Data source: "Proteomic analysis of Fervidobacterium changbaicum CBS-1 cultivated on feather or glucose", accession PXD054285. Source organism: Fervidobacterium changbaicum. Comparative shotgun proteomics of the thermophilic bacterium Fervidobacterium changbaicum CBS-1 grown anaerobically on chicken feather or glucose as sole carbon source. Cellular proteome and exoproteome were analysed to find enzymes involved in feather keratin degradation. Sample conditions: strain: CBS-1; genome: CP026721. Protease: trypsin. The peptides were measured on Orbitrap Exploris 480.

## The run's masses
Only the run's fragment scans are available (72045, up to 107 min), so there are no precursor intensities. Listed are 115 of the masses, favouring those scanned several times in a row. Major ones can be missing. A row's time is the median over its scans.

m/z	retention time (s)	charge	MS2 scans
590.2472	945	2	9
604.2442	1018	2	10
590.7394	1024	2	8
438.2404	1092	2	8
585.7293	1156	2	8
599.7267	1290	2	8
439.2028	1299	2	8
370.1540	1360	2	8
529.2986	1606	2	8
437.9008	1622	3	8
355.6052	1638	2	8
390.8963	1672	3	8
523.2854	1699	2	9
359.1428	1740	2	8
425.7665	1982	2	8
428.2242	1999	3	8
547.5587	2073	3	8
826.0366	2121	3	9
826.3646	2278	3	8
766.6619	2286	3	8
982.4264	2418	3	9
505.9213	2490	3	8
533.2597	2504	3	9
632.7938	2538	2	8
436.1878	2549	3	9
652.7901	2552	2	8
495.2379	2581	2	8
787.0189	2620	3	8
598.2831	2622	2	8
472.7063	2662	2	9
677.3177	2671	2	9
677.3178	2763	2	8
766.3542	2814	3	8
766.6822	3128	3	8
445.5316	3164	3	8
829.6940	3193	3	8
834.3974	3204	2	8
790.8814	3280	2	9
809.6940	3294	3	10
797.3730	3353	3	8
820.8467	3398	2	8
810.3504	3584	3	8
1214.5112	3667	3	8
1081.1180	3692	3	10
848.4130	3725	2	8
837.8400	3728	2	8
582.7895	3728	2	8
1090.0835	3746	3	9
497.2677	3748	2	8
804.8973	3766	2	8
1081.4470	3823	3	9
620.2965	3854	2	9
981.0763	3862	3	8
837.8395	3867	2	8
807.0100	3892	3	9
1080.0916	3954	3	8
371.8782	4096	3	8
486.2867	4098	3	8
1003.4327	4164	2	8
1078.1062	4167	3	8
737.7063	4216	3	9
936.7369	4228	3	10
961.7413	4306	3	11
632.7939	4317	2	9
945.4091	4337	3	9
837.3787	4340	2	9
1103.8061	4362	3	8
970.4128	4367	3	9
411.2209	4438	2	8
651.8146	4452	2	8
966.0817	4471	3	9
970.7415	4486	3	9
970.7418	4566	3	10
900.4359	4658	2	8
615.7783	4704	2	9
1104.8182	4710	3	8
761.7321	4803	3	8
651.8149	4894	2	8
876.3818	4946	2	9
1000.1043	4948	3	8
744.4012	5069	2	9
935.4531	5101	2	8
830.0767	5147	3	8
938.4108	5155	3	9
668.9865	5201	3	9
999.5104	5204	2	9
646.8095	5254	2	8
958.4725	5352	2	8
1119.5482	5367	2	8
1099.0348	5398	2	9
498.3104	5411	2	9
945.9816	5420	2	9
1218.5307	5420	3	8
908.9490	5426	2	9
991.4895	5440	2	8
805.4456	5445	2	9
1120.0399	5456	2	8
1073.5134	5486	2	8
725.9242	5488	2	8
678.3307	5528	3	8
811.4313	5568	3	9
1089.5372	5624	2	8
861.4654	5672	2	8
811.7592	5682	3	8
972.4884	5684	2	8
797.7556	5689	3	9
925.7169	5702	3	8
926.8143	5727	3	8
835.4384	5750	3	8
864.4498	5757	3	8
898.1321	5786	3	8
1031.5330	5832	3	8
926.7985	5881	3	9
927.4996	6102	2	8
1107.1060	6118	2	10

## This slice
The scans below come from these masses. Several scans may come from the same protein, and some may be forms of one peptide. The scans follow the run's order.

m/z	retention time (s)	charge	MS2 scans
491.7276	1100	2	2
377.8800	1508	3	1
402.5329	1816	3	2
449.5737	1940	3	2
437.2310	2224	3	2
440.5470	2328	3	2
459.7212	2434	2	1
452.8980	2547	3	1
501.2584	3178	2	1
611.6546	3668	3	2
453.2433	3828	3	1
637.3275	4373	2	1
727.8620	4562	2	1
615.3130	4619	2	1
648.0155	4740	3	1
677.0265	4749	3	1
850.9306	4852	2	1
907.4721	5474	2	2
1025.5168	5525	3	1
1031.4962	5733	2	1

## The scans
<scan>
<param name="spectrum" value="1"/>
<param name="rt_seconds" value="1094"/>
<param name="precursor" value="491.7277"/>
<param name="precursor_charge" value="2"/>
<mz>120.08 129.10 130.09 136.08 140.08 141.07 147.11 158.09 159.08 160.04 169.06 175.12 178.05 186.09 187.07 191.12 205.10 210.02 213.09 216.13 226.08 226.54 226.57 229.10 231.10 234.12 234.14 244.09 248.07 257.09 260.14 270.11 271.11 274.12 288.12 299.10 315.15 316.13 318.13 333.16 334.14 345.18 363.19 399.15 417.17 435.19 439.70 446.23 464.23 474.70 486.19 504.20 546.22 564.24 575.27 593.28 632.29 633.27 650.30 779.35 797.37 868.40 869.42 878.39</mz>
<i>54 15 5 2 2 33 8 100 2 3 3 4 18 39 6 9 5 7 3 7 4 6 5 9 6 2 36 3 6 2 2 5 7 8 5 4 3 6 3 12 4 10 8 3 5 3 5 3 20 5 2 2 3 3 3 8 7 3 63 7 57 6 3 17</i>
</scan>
Fragment matches: {"immonium F": 120.08, "y1-H2O+": 129.10, "y1-NH3+": 130.09, "y1+": 147.11, "a2+": 158.09, "GE-CO internal": 159.08, "b2-NH3+": 169.06, "b2+": 186.09, "GE internal": 187.07, "FG internal": 205.10, "ET-H2O internal": 213.09, "y2-H2O+": 216.13, "ET internal": 231.10, "y2+": 234.14, "GET-H2O internal": 270.11, "GET internal": 288.12, "b3-H2O+": 315.15, "b3-NH3+": 316.13, "TES internal": 318.13, "b3+": 333.16, "FGE internal": 334.14, "y3-H2O+": 345.18, "y3+": 363.19, "FGET internal": 435.19, "y4-H2O+": 446.23, "y4+": 464.23, "y5+": 593.28, "y6-H2O+": 632.29, "y6-NH3+": 633.27, "y6+": 650.30, "y7-H2O+": 779.35, "y7+": 797.37, "y8+": 868.40}
Peptide: NAFGETESK [very strong]
From: Fibronectin type-III domain-containing protein (CBS1_06750, A0ABX5QSF4)

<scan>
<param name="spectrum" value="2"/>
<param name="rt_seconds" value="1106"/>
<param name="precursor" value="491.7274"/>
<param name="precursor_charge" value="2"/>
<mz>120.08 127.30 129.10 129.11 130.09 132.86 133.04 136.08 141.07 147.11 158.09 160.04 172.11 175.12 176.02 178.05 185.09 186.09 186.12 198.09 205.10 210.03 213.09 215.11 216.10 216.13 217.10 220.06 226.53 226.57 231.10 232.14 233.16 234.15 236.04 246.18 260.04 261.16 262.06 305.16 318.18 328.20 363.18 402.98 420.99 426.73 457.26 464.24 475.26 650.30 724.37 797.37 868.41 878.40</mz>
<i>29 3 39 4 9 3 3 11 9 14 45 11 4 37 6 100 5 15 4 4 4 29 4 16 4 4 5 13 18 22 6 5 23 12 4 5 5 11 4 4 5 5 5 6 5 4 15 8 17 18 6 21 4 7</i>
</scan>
Same precursor as scan 1 and at about the same time. Shared peaks include scan 1's b2+, y1+, y2+, y3+, y4+, y6+, y7+ and y8+.
Fragment matches: {"immonium F": 120.08, "y1-H2O+": 129.10, "y1-NH3+": 130.09, "y1+": 147.11, "a2+": 158.09, "b2+": 186.09, "y2-H2O+": 216.13, "y2+": 234.15, "a3+": 305.16, "y3+": 363.18, "y4+": 464.24, "y6+": 650.30, "y7+": 797.37, "y8+": 868.41}
Peptide: NAFGETESK [very strong]
From: Fibronectin type-III domain-containing protein (CBS1_06750, A0ABX5QSF4)

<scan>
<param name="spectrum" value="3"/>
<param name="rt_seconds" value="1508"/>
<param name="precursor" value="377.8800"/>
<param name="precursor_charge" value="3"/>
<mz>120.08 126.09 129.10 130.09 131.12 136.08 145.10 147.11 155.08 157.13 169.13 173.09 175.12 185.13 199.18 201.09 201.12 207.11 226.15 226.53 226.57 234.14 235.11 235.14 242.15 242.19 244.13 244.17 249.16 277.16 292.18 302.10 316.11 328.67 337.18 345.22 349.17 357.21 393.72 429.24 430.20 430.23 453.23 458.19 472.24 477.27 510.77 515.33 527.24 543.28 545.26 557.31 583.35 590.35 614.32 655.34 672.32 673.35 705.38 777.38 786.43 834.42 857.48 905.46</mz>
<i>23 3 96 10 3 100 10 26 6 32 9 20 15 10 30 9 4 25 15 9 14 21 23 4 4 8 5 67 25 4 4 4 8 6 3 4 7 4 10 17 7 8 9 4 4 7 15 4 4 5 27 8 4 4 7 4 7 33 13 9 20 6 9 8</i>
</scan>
Fragment matches: {"y1-H2O+": 129.10, "y1-NH3+": 130.09, "y1+": 147.11, "a2+": 199.18, "y2+": 234.14, "y3+": 349.17, "y8++": 453.23, "y4+": 477.27, "y5+": 590.35, "y6+": 705.38, "y7+": 834.42, "y8+": 905.46}
Peptide: LIAEDIKDSK [very strong]
From: Fibronectin type-III domain-containing protein (CBS1_06750, A0ABX5QSF4)

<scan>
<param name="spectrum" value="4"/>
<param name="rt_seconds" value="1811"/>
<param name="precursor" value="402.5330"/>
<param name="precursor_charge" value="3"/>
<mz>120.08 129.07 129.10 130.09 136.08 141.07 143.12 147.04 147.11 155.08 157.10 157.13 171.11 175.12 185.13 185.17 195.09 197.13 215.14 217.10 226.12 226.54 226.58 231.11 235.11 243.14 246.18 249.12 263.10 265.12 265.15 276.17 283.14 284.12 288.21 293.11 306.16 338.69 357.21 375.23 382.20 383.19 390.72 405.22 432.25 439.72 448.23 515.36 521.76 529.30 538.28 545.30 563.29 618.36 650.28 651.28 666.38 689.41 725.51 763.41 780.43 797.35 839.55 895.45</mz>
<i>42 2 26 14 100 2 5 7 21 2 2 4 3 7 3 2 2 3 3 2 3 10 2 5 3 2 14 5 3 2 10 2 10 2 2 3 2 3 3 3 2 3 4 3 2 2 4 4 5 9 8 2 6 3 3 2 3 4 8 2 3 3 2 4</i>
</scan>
Fragment matches: {"immonium F": 120.08, "y1-H2O+": 129.10, "y1-NH3+": 130.09, "immonium Y": 136.08, "y1+": 147.11, "FD-CO internal": 235.11, "NK internal": 243.14, "y2+": 246.18, "FD internal": 263.10, "YE-CO internal": 265.12, "a2+": 283.14, "YE internal": 293.11, "y3-H2O+": 357.21, "y3+": 375.23, "y6-NH3++": 382.20, "y6++": 390.72, "y7-NH3++": 439.72, "y7++": 448.23, "y8++": 521.76, "y4+": 538.28, "b5-H2O+": 650.28, "b5-NH3+": 651.28, "y5+": 666.38, "y6-NH3+": 763.41, "y6+": 780.43, "y7+": 895.45}
Peptide: YFDNKYEVK [very strong]
From: Fibronectin type-III domain-containing protein (CBS1_06750, A0ABX5QSF4)

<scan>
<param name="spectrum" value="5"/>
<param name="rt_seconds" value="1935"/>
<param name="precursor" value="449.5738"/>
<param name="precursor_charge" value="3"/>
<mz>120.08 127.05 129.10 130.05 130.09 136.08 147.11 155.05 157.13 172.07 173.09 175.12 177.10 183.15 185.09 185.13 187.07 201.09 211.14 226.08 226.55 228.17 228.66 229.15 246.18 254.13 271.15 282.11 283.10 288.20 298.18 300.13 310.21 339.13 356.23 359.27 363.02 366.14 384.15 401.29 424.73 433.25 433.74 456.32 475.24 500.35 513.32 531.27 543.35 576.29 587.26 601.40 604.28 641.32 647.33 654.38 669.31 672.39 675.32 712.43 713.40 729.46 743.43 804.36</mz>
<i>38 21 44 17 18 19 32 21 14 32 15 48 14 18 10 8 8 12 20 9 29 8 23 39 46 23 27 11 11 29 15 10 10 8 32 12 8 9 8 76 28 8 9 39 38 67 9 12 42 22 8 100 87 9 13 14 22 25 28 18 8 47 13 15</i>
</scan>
Fragment matches: {"immonium F": 120.08, "y1-H2O+": 129.10, "y1-NH3+": 130.09, "y1+": 147.11, "y2-H2O+": 228.17, "y4++": 228.66, "y2-NH3+": 229.15, "y2+": 246.18, "b2-NH3+": 254.13, "b2+": 271.15, "SPI internal": 298.18, "PIV internal": 310.21, "y3+": 359.27, "y4+": 456.32, "b4+": 475.24, "y5+": 543.35, "a5+": 576.29, "b5-NH3+": 587.26, "b5+": 604.28, "a6+": 647.33, "y6-H2O+": 654.38, "y6+": 672.39, "b6+": 675.32, "y7+": 743.43, "b7+": 804.36}
Peptide: NRFGEAESPIVK [very strong]
From: Fibronectin type-III domain-containing protein (CBS1_06750, A0ABX5QSF4)

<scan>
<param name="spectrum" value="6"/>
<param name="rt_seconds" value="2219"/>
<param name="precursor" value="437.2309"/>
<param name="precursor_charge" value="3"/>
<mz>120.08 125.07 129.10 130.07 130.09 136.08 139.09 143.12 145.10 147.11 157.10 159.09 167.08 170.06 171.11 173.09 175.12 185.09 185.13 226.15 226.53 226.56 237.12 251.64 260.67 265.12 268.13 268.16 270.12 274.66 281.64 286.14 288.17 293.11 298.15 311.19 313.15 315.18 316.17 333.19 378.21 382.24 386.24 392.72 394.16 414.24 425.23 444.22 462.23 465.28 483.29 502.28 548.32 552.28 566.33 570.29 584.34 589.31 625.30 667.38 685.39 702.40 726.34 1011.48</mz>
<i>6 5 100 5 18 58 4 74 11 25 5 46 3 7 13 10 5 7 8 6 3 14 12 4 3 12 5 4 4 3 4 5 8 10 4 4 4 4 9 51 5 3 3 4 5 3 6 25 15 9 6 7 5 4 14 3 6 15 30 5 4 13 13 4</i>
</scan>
Fragment matches: {"y1-H2O+": 129.10, "y1-NH3+": 130.09, "immonium Y": 136.08, "a2+": 143.12, "y1+": 147.11, "PS-CO internal": 157.10, "immonium W": 159.09, "PS-H2O internal": 167.08, "b2+": 171.11, "PS internal": 185.09, "KP internal": 226.15, "TY-CO internal": 237.12, "TY internal": 265.12, "PST-H2O internal": 268.13, "PST internal": 286.14, "YE internal": 293.11, "y4++": 313.15, "y2-H2O+": 315.18, "y2-NH3+": 316.17, "y2+": 333.19, "TYE internal": 394.16, "KPST internal": 414.24, "y3-H2O+": 444.22, "y3+": 462.23, "b5-H2O+": 465.28, "b5+": 483.29, "b6-H2O+": 566.33, "y9++": 570.29, "b6+": 584.34, "y4+": 625.30, "b7-H2O+": 667.38, "b7+": 685.39, "y5+": 726.34, "y8+": 1011.48}
Peptide: GLKPSTTYEWK [very strong]
From: Fibronectin type-III domain-containing protein (CBS1_06750, A0ABX5QSF4)

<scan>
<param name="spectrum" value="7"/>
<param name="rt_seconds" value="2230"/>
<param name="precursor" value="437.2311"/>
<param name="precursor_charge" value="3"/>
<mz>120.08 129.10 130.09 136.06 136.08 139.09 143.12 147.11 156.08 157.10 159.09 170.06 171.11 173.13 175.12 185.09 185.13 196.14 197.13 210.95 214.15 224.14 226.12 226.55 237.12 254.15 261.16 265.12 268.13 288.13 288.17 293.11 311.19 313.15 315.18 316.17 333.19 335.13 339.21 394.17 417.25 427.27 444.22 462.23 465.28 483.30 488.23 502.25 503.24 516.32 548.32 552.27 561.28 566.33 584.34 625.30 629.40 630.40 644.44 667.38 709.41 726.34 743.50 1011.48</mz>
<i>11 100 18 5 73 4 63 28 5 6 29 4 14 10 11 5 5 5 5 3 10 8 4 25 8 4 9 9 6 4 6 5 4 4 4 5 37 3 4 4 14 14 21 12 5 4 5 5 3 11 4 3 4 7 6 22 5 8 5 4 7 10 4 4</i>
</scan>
Same precursor as scan 6 and at about the same time. Recurring here: scan 6's b6+, y1+, y2+, y3+, y4+, y4++, y5+ and y8+.
Fragment matches: {"y1-H2O+": 129.10, "y1-NH3+": 130.09, "immonium Y": 136.08, "a2+": 143.12, "y1+": 147.11, "PS-CO internal": 157.10, "immonium W": 159.09, "b2+": 171.11, "PS internal": 185.09, "TY-CO internal": 237.12, "TY internal": 265.12, "YE internal": 293.11, "y4++": 313.15, "y2-H2O+": 315.18, "y2-NH3+": 316.17, "y2+": 333.19, "y3-H2O+": 444.22, "y3+": 462.23, "b5-H2O+": 465.28, "b5+": 483.30, "y9-H2O++": 561.28, "b6-H2O+": 566.33, "b6+": 584.34, "y4+": 625.30, "b7-H2O+": 667.38, "y5+": 726.34, "y8+": 1011.48}
Peptide: GLKPSTTYEWK [very strong]
From: Fibronectin type-III domain-containing protein (CBS1_06750, A0ABX5QSF4)

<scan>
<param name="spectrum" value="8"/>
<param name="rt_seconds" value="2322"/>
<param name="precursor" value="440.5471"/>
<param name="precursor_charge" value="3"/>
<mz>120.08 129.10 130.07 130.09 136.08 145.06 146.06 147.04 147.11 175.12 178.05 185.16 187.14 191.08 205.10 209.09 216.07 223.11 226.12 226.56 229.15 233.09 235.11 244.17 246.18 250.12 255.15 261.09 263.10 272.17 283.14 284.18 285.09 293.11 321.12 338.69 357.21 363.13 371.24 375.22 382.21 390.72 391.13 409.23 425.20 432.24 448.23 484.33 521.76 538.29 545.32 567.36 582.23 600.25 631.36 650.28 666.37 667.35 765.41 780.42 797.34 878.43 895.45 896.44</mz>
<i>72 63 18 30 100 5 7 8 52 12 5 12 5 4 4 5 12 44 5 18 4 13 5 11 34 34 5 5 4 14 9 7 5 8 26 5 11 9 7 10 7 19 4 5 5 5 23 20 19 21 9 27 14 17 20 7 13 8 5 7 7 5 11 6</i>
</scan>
Compared with scan 4, the neutral mass is about 114.04 Da heavier. Recurring here: that scan's y2+, y3+, y4+, y6+, y6++, y7+, y7++ and y8++.
Fragment matches: {"immonium F": 120.08, "y1-H2O+": 129.10, "y1-NH3+": 130.09, "immonium Y": 136.08, "y1+": 147.11, "y2-NH3+": 229.15, "FD-CO internal": 235.11, "y2+": 246.18, "a2+": 250.12, "b2-NH3+": 261.09, "FD internal": 263.10, "YE internal": 293.11, "y3-H2O+": 357.21, "y3+": 375.22, "y6-NH3++": 382.21, "y6++": 390.72, "y7++": 448.23, "y8++": 521.76, "y4+": 538.29, "y6+": 780.42, "y7-NH3+": 878.43, "y7+": 895.45}
Peptide: NYFDNKYEVK [very strong]
From: Fibronectin type-III domain-containing protein (CBS1_06750, A0ABX5QSF4)

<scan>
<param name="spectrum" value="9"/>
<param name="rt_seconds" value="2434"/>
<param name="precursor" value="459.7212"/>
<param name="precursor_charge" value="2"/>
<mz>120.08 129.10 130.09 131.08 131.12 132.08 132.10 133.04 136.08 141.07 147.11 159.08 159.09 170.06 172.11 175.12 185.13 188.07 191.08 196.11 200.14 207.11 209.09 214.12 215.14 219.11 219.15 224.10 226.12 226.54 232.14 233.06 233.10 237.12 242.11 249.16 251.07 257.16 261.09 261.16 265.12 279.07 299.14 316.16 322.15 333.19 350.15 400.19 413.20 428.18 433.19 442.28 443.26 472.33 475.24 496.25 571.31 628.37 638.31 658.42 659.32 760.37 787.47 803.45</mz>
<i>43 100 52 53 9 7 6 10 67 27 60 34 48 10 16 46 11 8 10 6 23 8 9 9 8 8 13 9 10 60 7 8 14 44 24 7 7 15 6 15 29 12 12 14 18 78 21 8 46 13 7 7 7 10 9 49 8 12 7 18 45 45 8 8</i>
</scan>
Fragment matches: {"y1-H2O+": 129.10, "y1-NH3+": 130.09, "a2+": 131.08, "a2+ iso1": 132.08, "immonium Y": 136.08, "b2-H2O+": 141.07, "y1+": 147.11, "b2+": 159.08, "immonium W": 159.09, "TY-CO internal": 237.12, "b3-H2O+": 242.11, "TY internal": 265.12, "y2-NH3+": 316.16, "YW-CO internal": 322.15, "y2+": 333.19, "YW internal": 350.15, "TYY internal": 428.18, "y3+": 496.25, "y4+": 659.32, "y5+": 760.37}
Peptide: GTTYYWK [very strong]
From: Fibronectin type-III domain-containing protein (CBS1_06750, A0ABX5QSF4)

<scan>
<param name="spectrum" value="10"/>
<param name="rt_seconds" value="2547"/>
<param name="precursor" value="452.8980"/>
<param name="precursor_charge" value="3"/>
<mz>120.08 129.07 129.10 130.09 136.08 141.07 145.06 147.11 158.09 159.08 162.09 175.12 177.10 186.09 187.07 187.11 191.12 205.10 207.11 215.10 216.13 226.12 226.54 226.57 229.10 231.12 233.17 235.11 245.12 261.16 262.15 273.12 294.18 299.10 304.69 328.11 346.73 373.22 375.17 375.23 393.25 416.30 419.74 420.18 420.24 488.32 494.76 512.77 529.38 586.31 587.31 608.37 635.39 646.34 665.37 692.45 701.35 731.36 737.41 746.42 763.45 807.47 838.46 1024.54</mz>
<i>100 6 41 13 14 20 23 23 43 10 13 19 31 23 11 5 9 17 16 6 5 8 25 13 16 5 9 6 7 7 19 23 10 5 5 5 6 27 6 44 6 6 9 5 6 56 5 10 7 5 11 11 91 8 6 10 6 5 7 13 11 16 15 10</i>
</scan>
Relative to scan 1, this peptide measures about 374.23 Da heavier. Recurring here: that scan's b2+ and y1+. Moved by the same mass: scan 1's y2+ to 608.37 (y5+ here), y3+ to 737.41 (y6+ here), y4+ to 838.46 (y7+ here), y6+ to 1024.54 (y9+ here).
Fragment matches: {"immonium F": 120.08, "y1-H2O+": 129.10, "y1-NH3+": 130.09, "y1+": 147.11, "a2+": 158.09, "b2+": 186.09, "y2+": 294.18, "y5++": 304.69, "y3+": 393.25, "y7++": 419.74, "y9++": 512.77, "y10++": 586.31, "y5+": 608.37, "y6+": 737.41, "y7+": 838.46, "y9+": 1024.54}
Peptide: NAFGETESKVFK [very strong]
From: Fibronectin type-III domain-containing protein (CBS1_06750, A0ABX5QSF4)

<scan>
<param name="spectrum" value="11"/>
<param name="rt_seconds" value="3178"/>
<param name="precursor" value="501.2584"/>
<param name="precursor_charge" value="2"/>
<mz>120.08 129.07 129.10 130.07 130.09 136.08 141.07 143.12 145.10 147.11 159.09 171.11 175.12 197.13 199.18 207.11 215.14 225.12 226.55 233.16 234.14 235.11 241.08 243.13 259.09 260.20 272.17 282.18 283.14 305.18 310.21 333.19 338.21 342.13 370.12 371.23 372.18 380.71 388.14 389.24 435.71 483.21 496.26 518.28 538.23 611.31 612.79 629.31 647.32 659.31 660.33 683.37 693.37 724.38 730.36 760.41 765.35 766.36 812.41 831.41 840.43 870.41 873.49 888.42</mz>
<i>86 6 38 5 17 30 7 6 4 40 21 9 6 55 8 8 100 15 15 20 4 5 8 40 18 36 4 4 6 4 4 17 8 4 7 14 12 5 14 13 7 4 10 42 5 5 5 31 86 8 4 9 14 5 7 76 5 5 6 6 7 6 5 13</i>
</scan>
Fragment matches: {"y1-H2O+": 129.10, "y1-NH3+": 130.09, "immonium Y": 136.08, "a2+": 143.12, "y1+": 147.11, "immonium W": 159.09, "b2+": 171.11, "b3+": 272.17, "y2+": 333.19, "y7-H2O++": 435.71, "y3+": 496.26, "y4+": 659.31, "y5+": 730.36, "y6+": 831.41, "y7-H2O+": 870.41, "y7+": 888.42}
Peptide: LGTAYYWK [very strong]
From: Fibronectin type-III domain-containing protein (CBS1_06750, A0ABX5QSF4)

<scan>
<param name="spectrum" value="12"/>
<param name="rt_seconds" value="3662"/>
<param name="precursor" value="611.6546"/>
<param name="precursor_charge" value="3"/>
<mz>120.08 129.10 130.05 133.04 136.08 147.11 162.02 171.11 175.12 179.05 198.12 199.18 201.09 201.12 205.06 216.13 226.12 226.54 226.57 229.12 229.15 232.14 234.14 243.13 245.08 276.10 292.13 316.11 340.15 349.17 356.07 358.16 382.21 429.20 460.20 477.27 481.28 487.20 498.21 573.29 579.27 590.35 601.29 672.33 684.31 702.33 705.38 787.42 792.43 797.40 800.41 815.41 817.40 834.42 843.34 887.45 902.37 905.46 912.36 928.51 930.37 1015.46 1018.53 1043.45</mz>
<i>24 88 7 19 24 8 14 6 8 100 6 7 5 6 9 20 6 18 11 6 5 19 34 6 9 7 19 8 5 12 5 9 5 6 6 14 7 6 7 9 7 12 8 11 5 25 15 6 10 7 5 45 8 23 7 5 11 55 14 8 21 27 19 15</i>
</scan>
Against scan 3, this peptide measures about 701.32 Da heavier. Recurring here: that scan's y1+, y2+, y3+, y4+, y5+, y6+, y7+ and y8+.
Fragment matches: {"y1-H2O+": 129.10, "y1+": 147.11, "b2-H2O+": 198.12, "b2+": 216.13, "y2+": 234.14, "AED internal": 316.11, "EDL-H2O internal": 340.15, "y3+": 349.17, "EDL internal": 358.16, "IAED internal": 429.20, "b4+": 460.20, "y4+": 477.27, "EDLE internal": 487.20, "b5+": 573.29, "y5+": 590.35, "b6-H2O+": 684.31, "b6+": 702.33, "y6+": 705.38, "a7+": 787.42, "b7-H2O+": 797.40, "b14++": 800.41, "b7+": 815.41, "y7-NH3+": 817.40, "y7+": 834.42, "y8-H2O+": 887.45, "y8+": 905.46, "b8+": 928.51, "y9+": 1018.53}
Peptide: SKEDLELIAEDIKDSK [very strong]
From: Fibronectin type-III domain-containing protein (CBS1_06750, A0ABX5QSF4)

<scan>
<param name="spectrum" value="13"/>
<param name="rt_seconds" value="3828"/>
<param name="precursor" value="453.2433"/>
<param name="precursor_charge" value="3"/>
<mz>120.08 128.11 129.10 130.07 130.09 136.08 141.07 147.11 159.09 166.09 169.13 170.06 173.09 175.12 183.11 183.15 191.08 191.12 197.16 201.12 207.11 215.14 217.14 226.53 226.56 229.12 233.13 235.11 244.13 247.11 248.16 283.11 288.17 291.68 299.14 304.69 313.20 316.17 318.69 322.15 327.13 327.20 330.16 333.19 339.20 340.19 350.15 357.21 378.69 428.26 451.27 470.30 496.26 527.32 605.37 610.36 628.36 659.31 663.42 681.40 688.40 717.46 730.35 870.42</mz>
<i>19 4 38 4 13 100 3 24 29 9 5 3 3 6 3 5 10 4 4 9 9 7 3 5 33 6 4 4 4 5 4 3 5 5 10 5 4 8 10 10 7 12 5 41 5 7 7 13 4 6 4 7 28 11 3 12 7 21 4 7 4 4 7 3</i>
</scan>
Relative to scan 11, the neutral mass is about 356.21 Da heavier. Recurring here: that scan's y1+, y2+, y3+, y4+ and y5+. Moved by the same mass: scan 11's b2+ to 527.32 (b5+ here), b3+ to 628.36 (b6+ here).
Fragment matches: {"y1-H2O+": 129.10, "y1-NH3+": 130.09, "immonium Y": 136.08, "y1+": 147.11, "immonium W": 159.09, "TA internal": 173.09, "LD-CO internal": 201.12, "AY-CO internal": 207.11, "LD internal": 229.12, "AY internal": 235.11, "YY-CO internal": 299.14, "y2-NH3+": 316.17, "YW-CO internal": 322.15, "YY internal": 327.13, "y4++": 330.16, "y2+": 333.19, "b3-H2O+": 339.20, "b3-NH3+": 340.19, "YW internal": 350.15, "b3+": 357.21, "b4+": 470.30, "y3+": 496.26, "b5+": 527.32, "b6-H2O+": 610.36, "b6+": 628.36, "y4+": 659.31, "b7-H2O+": 681.40, "y5+": 730.35, "y7-H2O+": 870.42}
Peptide: KLDLGTAYYWK [very strong]
From: Fibronectin type-III domain-containing protein (CBS1_06750, A0ABX5QSF4)

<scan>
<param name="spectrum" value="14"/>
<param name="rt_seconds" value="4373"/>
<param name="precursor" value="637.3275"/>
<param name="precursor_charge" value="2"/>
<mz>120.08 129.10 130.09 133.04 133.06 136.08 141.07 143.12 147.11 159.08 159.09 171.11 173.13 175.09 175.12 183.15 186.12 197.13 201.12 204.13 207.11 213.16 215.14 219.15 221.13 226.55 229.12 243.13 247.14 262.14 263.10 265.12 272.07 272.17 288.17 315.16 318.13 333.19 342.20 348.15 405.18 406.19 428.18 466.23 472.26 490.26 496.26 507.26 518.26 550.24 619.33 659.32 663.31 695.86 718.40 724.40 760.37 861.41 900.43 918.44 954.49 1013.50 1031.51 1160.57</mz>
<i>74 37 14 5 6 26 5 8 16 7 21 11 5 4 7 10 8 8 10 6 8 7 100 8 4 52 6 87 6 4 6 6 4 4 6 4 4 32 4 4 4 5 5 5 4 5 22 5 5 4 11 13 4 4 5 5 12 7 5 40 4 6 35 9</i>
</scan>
Against scan 9, the neutral mass is about 355.21 Da heavier. The peaks in common include that scan's y1+, y2+, y3+, y4+ and y5+.
Fragment matches: {"y1-H2O+": 129.10, "y1-NH3+": 130.09, "immonium Y": 136.08, "GT-H2O internal": 141.07, "LG-CO internal": 143.12, "y1+": 147.11, "GT internal": 159.08, "immonium W": 159.09, "LG internal": 171.11, "a2+": 215.14, "b2+": 243.13, "TY internal": 265.12, "y2+": 333.19, "TYY internal": 428.18, "y3+": 496.26, "y8-H2O++": 507.26, "y4+": 659.32, "y5+": 760.37, "y6+": 861.41, "y7-H2O+": 900.43, "y7+": 918.44, "y8-H2O+": 1013.50, "y8+": 1031.51, "y9+": 1160.57}
Peptide: LELGTTYYWK [very strong]
From: Fibronectin type-III domain-containing protein (CBS1_06750, A0ABX5QSF4)

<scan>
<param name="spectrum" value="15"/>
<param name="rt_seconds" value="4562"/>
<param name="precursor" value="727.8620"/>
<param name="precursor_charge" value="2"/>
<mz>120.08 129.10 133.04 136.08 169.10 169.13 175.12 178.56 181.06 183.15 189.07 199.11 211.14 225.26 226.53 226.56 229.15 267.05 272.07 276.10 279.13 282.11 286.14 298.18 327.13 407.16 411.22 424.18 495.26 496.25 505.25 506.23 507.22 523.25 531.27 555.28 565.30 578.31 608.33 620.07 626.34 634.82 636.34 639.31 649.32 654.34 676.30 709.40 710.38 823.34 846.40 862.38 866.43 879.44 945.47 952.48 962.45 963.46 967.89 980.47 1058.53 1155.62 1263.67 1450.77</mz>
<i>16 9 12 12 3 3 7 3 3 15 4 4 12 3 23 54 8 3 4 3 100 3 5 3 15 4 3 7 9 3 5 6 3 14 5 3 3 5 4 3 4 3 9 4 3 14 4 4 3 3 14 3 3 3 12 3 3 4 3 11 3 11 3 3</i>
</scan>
Fragment matches: {"immonium Y": 136.08, "y2+": 279.13, "b3+": 286.14, "PTV internal": 298.18, "PDN internal": 327.13, "PDNP internal": 424.18, "PDNPV internal": 523.25, "b6+": 555.28, "b7-H2O+": 636.34, "b7+": 654.34, "b9+": 866.43, "a10+": 952.48, "b10-H2O+": 962.45, "b10-NH3+": 963.46, "b10+": 980.47}
Peptide: IGDAPTVPDNPVPY [strong]
From: Fibronectin type-III domain-containing protein (CBS1_06750, A0ABX5QSF4)

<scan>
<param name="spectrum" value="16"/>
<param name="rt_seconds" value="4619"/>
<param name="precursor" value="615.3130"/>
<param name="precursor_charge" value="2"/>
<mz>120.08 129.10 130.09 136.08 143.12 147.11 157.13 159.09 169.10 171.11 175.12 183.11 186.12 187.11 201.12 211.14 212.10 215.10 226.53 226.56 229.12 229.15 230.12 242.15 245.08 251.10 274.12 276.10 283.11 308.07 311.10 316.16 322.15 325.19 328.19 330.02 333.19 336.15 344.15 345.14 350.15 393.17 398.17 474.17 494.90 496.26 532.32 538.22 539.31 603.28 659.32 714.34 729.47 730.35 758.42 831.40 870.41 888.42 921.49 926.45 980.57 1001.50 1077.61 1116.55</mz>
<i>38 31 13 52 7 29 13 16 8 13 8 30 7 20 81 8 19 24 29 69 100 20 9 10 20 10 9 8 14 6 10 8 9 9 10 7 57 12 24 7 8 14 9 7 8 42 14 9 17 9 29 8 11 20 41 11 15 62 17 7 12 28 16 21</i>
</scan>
Relative to scan 13, this peptide measures about 128.10 Da lighter. The peaks in common include that scan's y1+, y2+, y3+, y4+ and y5+. Shifted by that mass: scan 13's b3+ to 229.12 (b2+ here).
Fragment matches: {"y1-H2O+": 129.10, "y1-NH3+": 130.09, "immonium Y": 136.08, "LG-CO internal": 143.12, "y1+": 147.11, "immonium W": 159.09, "LG internal": 171.11, "a2+": 201.12, "b2+": 229.12, "y2-NH3+": 316.16, "YW-CO internal": 322.15, "y2+": 333.19, "TAY internal": 336.15, "YW internal": 350.15, "GTAY internal": 393.17, "AYY internal": 398.17, "y3+": 496.26, "y4+": 659.32, "y5+": 730.35, "y6+": 831.40, "y7-H2O+": 870.41, "y7+": 888.42, "y8+": 1001.50, "y9+": 1116.55}
Peptide: LDLGTAYYWK [very strong]
From: Fibronectin type-III domain-containing protein (CBS1_06750, A0ABX5QSF4)

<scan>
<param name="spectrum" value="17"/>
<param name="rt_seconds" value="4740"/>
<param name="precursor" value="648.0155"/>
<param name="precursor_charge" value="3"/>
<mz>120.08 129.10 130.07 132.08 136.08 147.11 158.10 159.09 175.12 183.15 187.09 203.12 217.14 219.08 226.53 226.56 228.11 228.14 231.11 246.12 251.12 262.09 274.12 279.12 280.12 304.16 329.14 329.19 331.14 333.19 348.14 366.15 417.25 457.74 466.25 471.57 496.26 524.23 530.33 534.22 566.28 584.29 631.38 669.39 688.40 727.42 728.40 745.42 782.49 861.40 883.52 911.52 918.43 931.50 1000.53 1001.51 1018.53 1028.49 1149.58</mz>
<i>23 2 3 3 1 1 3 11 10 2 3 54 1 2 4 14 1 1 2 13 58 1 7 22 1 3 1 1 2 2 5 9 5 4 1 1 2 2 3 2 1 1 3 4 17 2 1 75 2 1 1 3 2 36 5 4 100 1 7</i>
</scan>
Relative to scan 14, the neutral mass is about 668.38 Da heavier. Recurring here: that scan's y1+, y2+, y3+, y6+ and y7+. Shifted by that mass: scan 14's b2+ to 911.52 (b8+ here).
Fragment matches: {"y1-H2O+": 129.10, "immonium Y": 136.08, "y1+": 147.11, "immonium W": 159.09, "y2+": 333.19, "y3+": 496.26, "b6+": 669.39, "b7+": 782.49, "y6+": 861.40, "a8+": 883.52, "b8+": 911.52, "y7+": 918.43}
Peptide: KLVVNDLELGTTYYWK [strong]
From: Fibronectin type-III domain-containing protein (CBS1_06750, A0ABX5QSF4)

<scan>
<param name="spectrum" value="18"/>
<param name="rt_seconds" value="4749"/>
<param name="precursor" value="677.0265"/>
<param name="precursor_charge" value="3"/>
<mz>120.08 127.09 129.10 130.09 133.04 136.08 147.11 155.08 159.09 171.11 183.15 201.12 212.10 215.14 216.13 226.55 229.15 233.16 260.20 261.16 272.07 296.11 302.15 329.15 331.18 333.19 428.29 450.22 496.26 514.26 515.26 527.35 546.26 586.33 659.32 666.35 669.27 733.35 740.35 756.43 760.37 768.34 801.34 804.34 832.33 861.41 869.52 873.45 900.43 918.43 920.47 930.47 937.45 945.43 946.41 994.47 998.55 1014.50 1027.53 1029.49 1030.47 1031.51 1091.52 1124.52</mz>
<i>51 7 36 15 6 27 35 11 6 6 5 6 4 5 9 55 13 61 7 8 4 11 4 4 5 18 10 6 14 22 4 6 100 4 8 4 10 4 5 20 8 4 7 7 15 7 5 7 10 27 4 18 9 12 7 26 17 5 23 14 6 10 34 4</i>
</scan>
Relative to scan 17, the neutral mass is about 87.03 Da heavier. The peaks in common include scan 17's y1+, y2+, y3+, y6+ and y7+. Moved by the same mass: that scan's b6+ to 756.43 (b7+ here), b7+ to 869.52 (b8+ here), b8+ to 998.55 (b9+ here).
Fragment matches: {"y1-H2O+": 129.10, "y1-NH3+": 130.09, "immonium Y": 136.08, "y1+": 147.11, "immonium W": 159.09, "b2+": 216.13, "VND internal": 329.15, "y2+": 333.19, "b4+": 428.29, "y3+": 496.26, "b5+": 527.35, "y4+": 659.32, "b7+": 756.43, "y5+": 760.37, "y6+": 861.41, "b8+": 869.52, "y7-H2O+": 900.43, "y7+": 918.43, "b9+": 998.55, "y8-NH3+": 1014.50, "y8+": 1031.51}
Peptide: SKLVVNDLELGTTYYWK [very strong]
From: Fibronectin type-III domain-containing protein (CBS1_06750, A0ABX5QSF4)

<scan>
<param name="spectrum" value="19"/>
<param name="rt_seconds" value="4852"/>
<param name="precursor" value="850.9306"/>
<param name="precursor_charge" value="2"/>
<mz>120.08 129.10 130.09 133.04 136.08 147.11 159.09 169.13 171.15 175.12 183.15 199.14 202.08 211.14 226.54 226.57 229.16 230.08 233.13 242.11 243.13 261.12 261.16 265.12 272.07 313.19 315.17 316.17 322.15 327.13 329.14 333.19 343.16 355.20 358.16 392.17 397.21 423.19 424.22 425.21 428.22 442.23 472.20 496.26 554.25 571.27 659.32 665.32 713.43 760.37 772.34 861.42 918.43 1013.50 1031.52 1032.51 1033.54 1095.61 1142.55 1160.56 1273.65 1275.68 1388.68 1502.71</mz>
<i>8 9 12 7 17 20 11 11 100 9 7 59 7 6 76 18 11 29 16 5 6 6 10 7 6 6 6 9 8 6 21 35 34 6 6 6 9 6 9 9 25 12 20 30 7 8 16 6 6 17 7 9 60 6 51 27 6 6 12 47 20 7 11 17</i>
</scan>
Relative to scan 17, this peptide measures about 241.18 Da lighter. Recurring here: that scan's y1+, y2+, y3+, y6+ and y7+. Moved by the same mass: that scan's b6+ to 428.22 (b4+ here).
Fragment matches: {"y1-H2O+": 129.10, "y1-NH3+": 130.09, "immonium Y": 136.08, "y1+": 147.11, "immonium W": 159.09, "a2+": 171.15, "b2+": 199.14, "ND-CO internal": 202.08, "ND internal": 230.08, "LE internal": 243.13, "TY internal": 265.12, "b3+": 313.19, "y2-NH3+": 316.17, "YY internal": 327.13, "VND internal": 329.14, "y2+": 333.19, "NDL internal": 343.16, "DLE internal": 358.16, "GTTY internal": 423.19, "b4+": 428.22, "VNDL internal": 442.23, "NDLE internal": 472.20, "y3+": 496.26, "y4+": 659.32, "y5+": 760.37, "y6+": 861.42, "y7+": 918.43, "y8-H2O+": 1013.50, "y8+": 1031.52, "y9-H2O+": 1142.55, "y9+": 1160.56, "y10+": 1273.65, "y11+": 1388.68, "y12+": 1502.71}
Peptide: VVNDLELGTTYYWK [very strong]
From: Fibronectin type-III domain-containing protein (CBS1_06750, A0ABX5QSF4)

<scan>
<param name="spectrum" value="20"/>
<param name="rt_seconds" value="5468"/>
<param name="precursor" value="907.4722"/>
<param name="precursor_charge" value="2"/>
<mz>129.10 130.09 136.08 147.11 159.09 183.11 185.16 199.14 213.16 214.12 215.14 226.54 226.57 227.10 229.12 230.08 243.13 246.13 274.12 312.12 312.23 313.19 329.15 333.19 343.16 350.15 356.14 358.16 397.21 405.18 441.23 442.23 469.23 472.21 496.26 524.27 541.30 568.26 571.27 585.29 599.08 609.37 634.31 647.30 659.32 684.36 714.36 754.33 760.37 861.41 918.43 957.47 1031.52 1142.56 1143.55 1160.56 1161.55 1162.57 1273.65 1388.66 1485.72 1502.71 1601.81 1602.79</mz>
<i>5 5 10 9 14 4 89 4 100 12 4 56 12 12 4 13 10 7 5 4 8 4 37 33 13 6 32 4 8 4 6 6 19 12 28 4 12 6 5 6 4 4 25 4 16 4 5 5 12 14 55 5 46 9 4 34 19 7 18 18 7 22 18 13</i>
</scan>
Relative to scan 19, this peptide measures about 113.08 Da heavier. Recurring here: that scan's y5+, y6+, y7+, y8+, y9+, y10+, y11+ and y12+. Moved by the same mass: scan 19's b2+ to 312.23 (b3+ here), b4+ to 541.30 (b5+ here).
Fragment matches: {"y1-H2O+": 129.10, "y1-NH3+": 130.09, "immonium Y": 136.08, "y1+": 147.11, "immonium W": 159.09, "a2+": 185.16, "VV internal": 199.14, "b2+": 213.16, "VN internal": 214.12, "LE-CO internal": 215.14, "ND internal": 230.08, "LE internal": 243.13, "b3+": 312.23, "VVN internal": 313.19, "VND internal": 329.15, "y2+": 333.19, "NDL internal": 343.16, "YW internal": 350.15, "VNDL internal": 442.23, "NDLE internal": 472.21, "y3+": 496.26, "b5-NH3+": 524.27, "b5+": 541.30, "y4+": 659.32, "y5+": 760.37, "y6+": 861.41, "y7+": 918.43, "y8+": 1031.52, "y9-NH3+": 1143.55, "y9+": 1160.56, "y10+": 1273.65, "y11+": 1388.66, "y12+": 1502.71}
Peptide: LVVNDLELGTTYYWK [very strong]
From: Fibronectin type-III domain-containing protein (CBS1_06750, A0ABX5QSF4)

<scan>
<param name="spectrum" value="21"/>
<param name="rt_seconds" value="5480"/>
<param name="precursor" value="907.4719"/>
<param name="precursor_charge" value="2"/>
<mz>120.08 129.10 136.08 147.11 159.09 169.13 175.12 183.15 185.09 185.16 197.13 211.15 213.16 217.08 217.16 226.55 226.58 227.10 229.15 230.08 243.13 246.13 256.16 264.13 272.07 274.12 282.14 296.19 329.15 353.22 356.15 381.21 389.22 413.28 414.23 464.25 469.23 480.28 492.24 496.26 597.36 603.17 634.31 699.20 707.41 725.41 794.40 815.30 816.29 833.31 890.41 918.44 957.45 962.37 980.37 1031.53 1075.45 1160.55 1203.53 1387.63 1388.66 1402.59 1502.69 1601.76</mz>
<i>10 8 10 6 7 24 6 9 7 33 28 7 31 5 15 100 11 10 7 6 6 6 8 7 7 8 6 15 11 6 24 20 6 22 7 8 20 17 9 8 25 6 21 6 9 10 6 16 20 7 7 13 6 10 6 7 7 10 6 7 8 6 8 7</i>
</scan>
The same precursor as scan 20 and at about the same time. Shared peaks include that scan's b2+, y1+, y3+, y7+, y8+, y9+, y11+ and y12+.
Fragment matches: {"y1-H2O+": 129.10, "immonium Y": 136.08, "y1+": 147.11, "immonium W": 159.09, "a2+": 185.16, "b2+": 213.16, "y3+": 496.26, "y7+": 918.44, "y8+": 1031.53, "y9+": 1160.55, "y11+": 1388.66, "y12+": 1502.69, "y13+": 1601.76}
Peptide: LVVNDLELGTTYYWK [very strong]
From: Fibronectin type-III domain-containing protein (CBS1_06750, A0ABX5QSF4)

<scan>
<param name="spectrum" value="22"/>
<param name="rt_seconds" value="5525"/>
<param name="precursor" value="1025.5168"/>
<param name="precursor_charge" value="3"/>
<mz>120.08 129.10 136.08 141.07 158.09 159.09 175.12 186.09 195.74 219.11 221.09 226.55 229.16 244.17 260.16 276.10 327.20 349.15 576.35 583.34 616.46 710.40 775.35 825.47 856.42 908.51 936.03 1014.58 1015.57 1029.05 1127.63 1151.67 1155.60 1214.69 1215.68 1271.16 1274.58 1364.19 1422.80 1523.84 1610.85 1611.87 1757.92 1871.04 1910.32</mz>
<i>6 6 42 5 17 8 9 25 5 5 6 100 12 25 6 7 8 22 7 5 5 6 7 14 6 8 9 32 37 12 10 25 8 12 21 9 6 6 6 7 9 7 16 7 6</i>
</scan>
Fragment matches: {"immonium F": 120.08, "y1-H2O+": 129.10, "immonium Y": 136.08, "a2+": 158.09, "immonium W": 159.09, "b2+": 186.09, "YG internal": 221.09, "y2+": 244.17, "PTK internal": 327.20, "b3+": 349.15, "y10++": 576.35, "y6-H2O+": 710.40, "y7+": 825.47, "y17++": 936.03, "y18++": 1029.05, "y10+": 1151.67, "y21++": 1155.60, "y13+": 1422.80, "y14+": 1523.84, "y15+": 1610.85, "y16+": 1757.92, "y17+": 1871.04}
Peptide: NAYGETEGPVWIFSTGDVPTKPELIEPK [strong]
From: Fibronectin type-III domain-containing protein (CBS1_06750, A0ABX5QSF4)

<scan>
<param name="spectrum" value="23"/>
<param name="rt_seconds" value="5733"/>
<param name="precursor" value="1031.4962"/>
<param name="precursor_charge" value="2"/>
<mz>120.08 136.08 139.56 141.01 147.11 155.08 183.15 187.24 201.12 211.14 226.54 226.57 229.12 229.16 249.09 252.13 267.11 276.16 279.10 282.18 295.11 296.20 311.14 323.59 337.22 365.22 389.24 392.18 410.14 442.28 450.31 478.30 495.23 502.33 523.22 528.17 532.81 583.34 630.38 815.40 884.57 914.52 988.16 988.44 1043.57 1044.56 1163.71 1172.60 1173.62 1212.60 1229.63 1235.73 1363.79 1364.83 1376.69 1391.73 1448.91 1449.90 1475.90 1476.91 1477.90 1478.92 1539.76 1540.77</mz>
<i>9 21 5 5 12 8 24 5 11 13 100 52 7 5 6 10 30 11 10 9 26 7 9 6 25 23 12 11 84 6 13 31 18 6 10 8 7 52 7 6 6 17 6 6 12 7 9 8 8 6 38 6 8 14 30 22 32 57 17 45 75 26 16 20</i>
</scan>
Fragment matches: {"immonium F": 120.08, "immonium Y": 136.08, "y1+": 147.11, "a2+": 267.11, "y2+": 276.16, "b2+": 295.11, "y3+": 389.24, "YDI internal": 392.18, "b3+": 410.14, "a4+": 495.23, "y4+": 502.33, "b4+": 523.22, "y5+": 630.38, "y8+": 914.52, "y9+": 1043.57, "y10+": 1172.60, "y11-NH3+": 1212.60, "y11+": 1229.63, "y12+": 1376.69, "y13+": 1539.76, "y13+ iso1": 1540.77}
Peptide: MYDIYFGEEGNLQLLEK [very strong]
From: Fibronectin type-III domain-containing protein (CBS1_06750, A0ABX5QSF4)

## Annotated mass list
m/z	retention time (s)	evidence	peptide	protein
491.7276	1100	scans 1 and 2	NAFGETESK	Fibronectin type-III domain-containing protein (A0ABX5QSF4)
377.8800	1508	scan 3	LIAEDIKDSK	Fibronectin type-III domain-containing protein (A0ABX5QSF4)
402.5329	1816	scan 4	YFDNKYEVK	Fibronectin type-III domain-containing protein (A0ABX5QSF4)
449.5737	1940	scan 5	NRFGEAESPIVK	Fibronectin type-III domain-containing protein (A0ABX5QSF4)
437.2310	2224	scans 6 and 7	GLKPSTTYEWK	Fibronectin type-III domain-containing protein (A0ABX5QSF4)
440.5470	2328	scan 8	NYFDNKYEVK	Fibronectin type-III domain-containing protein (A0ABX5QSF4)
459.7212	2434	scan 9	GTTYYWK	Fibronectin type-III domain-containing protein (A0ABX5QSF4)
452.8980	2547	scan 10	NAFGETESKVFK	Fibronectin type-III domain-containing protein (A0ABX5QSF4)
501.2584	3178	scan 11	LGTAYYWK	Fibronectin type-III domain-containing protein (A0ABX5QSF4)
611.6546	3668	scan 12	SKEDLELIAEDIKDSK	Fibronectin type-III domain-containing protein (A0ABX5QSF4)
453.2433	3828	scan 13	KLDLGTAYYWK	Fibronectin type-III domain-containing protein (A0ABX5QSF4)
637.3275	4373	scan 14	LELGTTYYWK	Fibronectin type-III domain-containing protein (A0ABX5QSF4)
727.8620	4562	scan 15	IGDAPTVPDNPVPY	Fibronectin type-III domain-containing protein (A0ABX5QSF4)
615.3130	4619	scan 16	LDLGTAYYWK	Fibronectin type-III domain-containing protein (A0ABX5QSF4)
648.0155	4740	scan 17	KLVVNDLELGTTYYWK	Fibronectin type-III domain-containing protein (A0ABX5QSF4)
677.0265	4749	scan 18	SKLVVNDLELGTTYYWK	Fibronectin type-III domain-containing protein (A0ABX5QSF4)
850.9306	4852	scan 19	VVNDLELGTTYYWK	Fibronectin type-III domain-containing protein (A0ABX5QSF4)
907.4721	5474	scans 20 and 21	LVVNDLELGTTYYWK	Fibronectin type-III domain-containing protein (A0ABX5QSF4)
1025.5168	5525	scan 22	NAYGETEGPVWIFSTGDVPTKPELIEPK	Fibronectin type-III domain-containing protein (A0ABX5QSF4)
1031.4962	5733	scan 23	MYDIYFGEEGNLQLLEK	Fibronectin type-III domain-containing protein (A0ABX5QSF4)

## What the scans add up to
- Scans 1, 2, 3, 4, 5, 6, 7, 8, 9, 10, 11, 12, 13, 14, 15, 16, 17, 18, 19, 20, 21, 22 and 23: 20 peptides of Fibronectin type-III domain-containing protein (CBS1_06750, A0ABX5QSF4). These scans cover residues 226-263, 268-279, 282-295, 343-353, 358-385, 503-533 and 538-549 of its 1133 residues.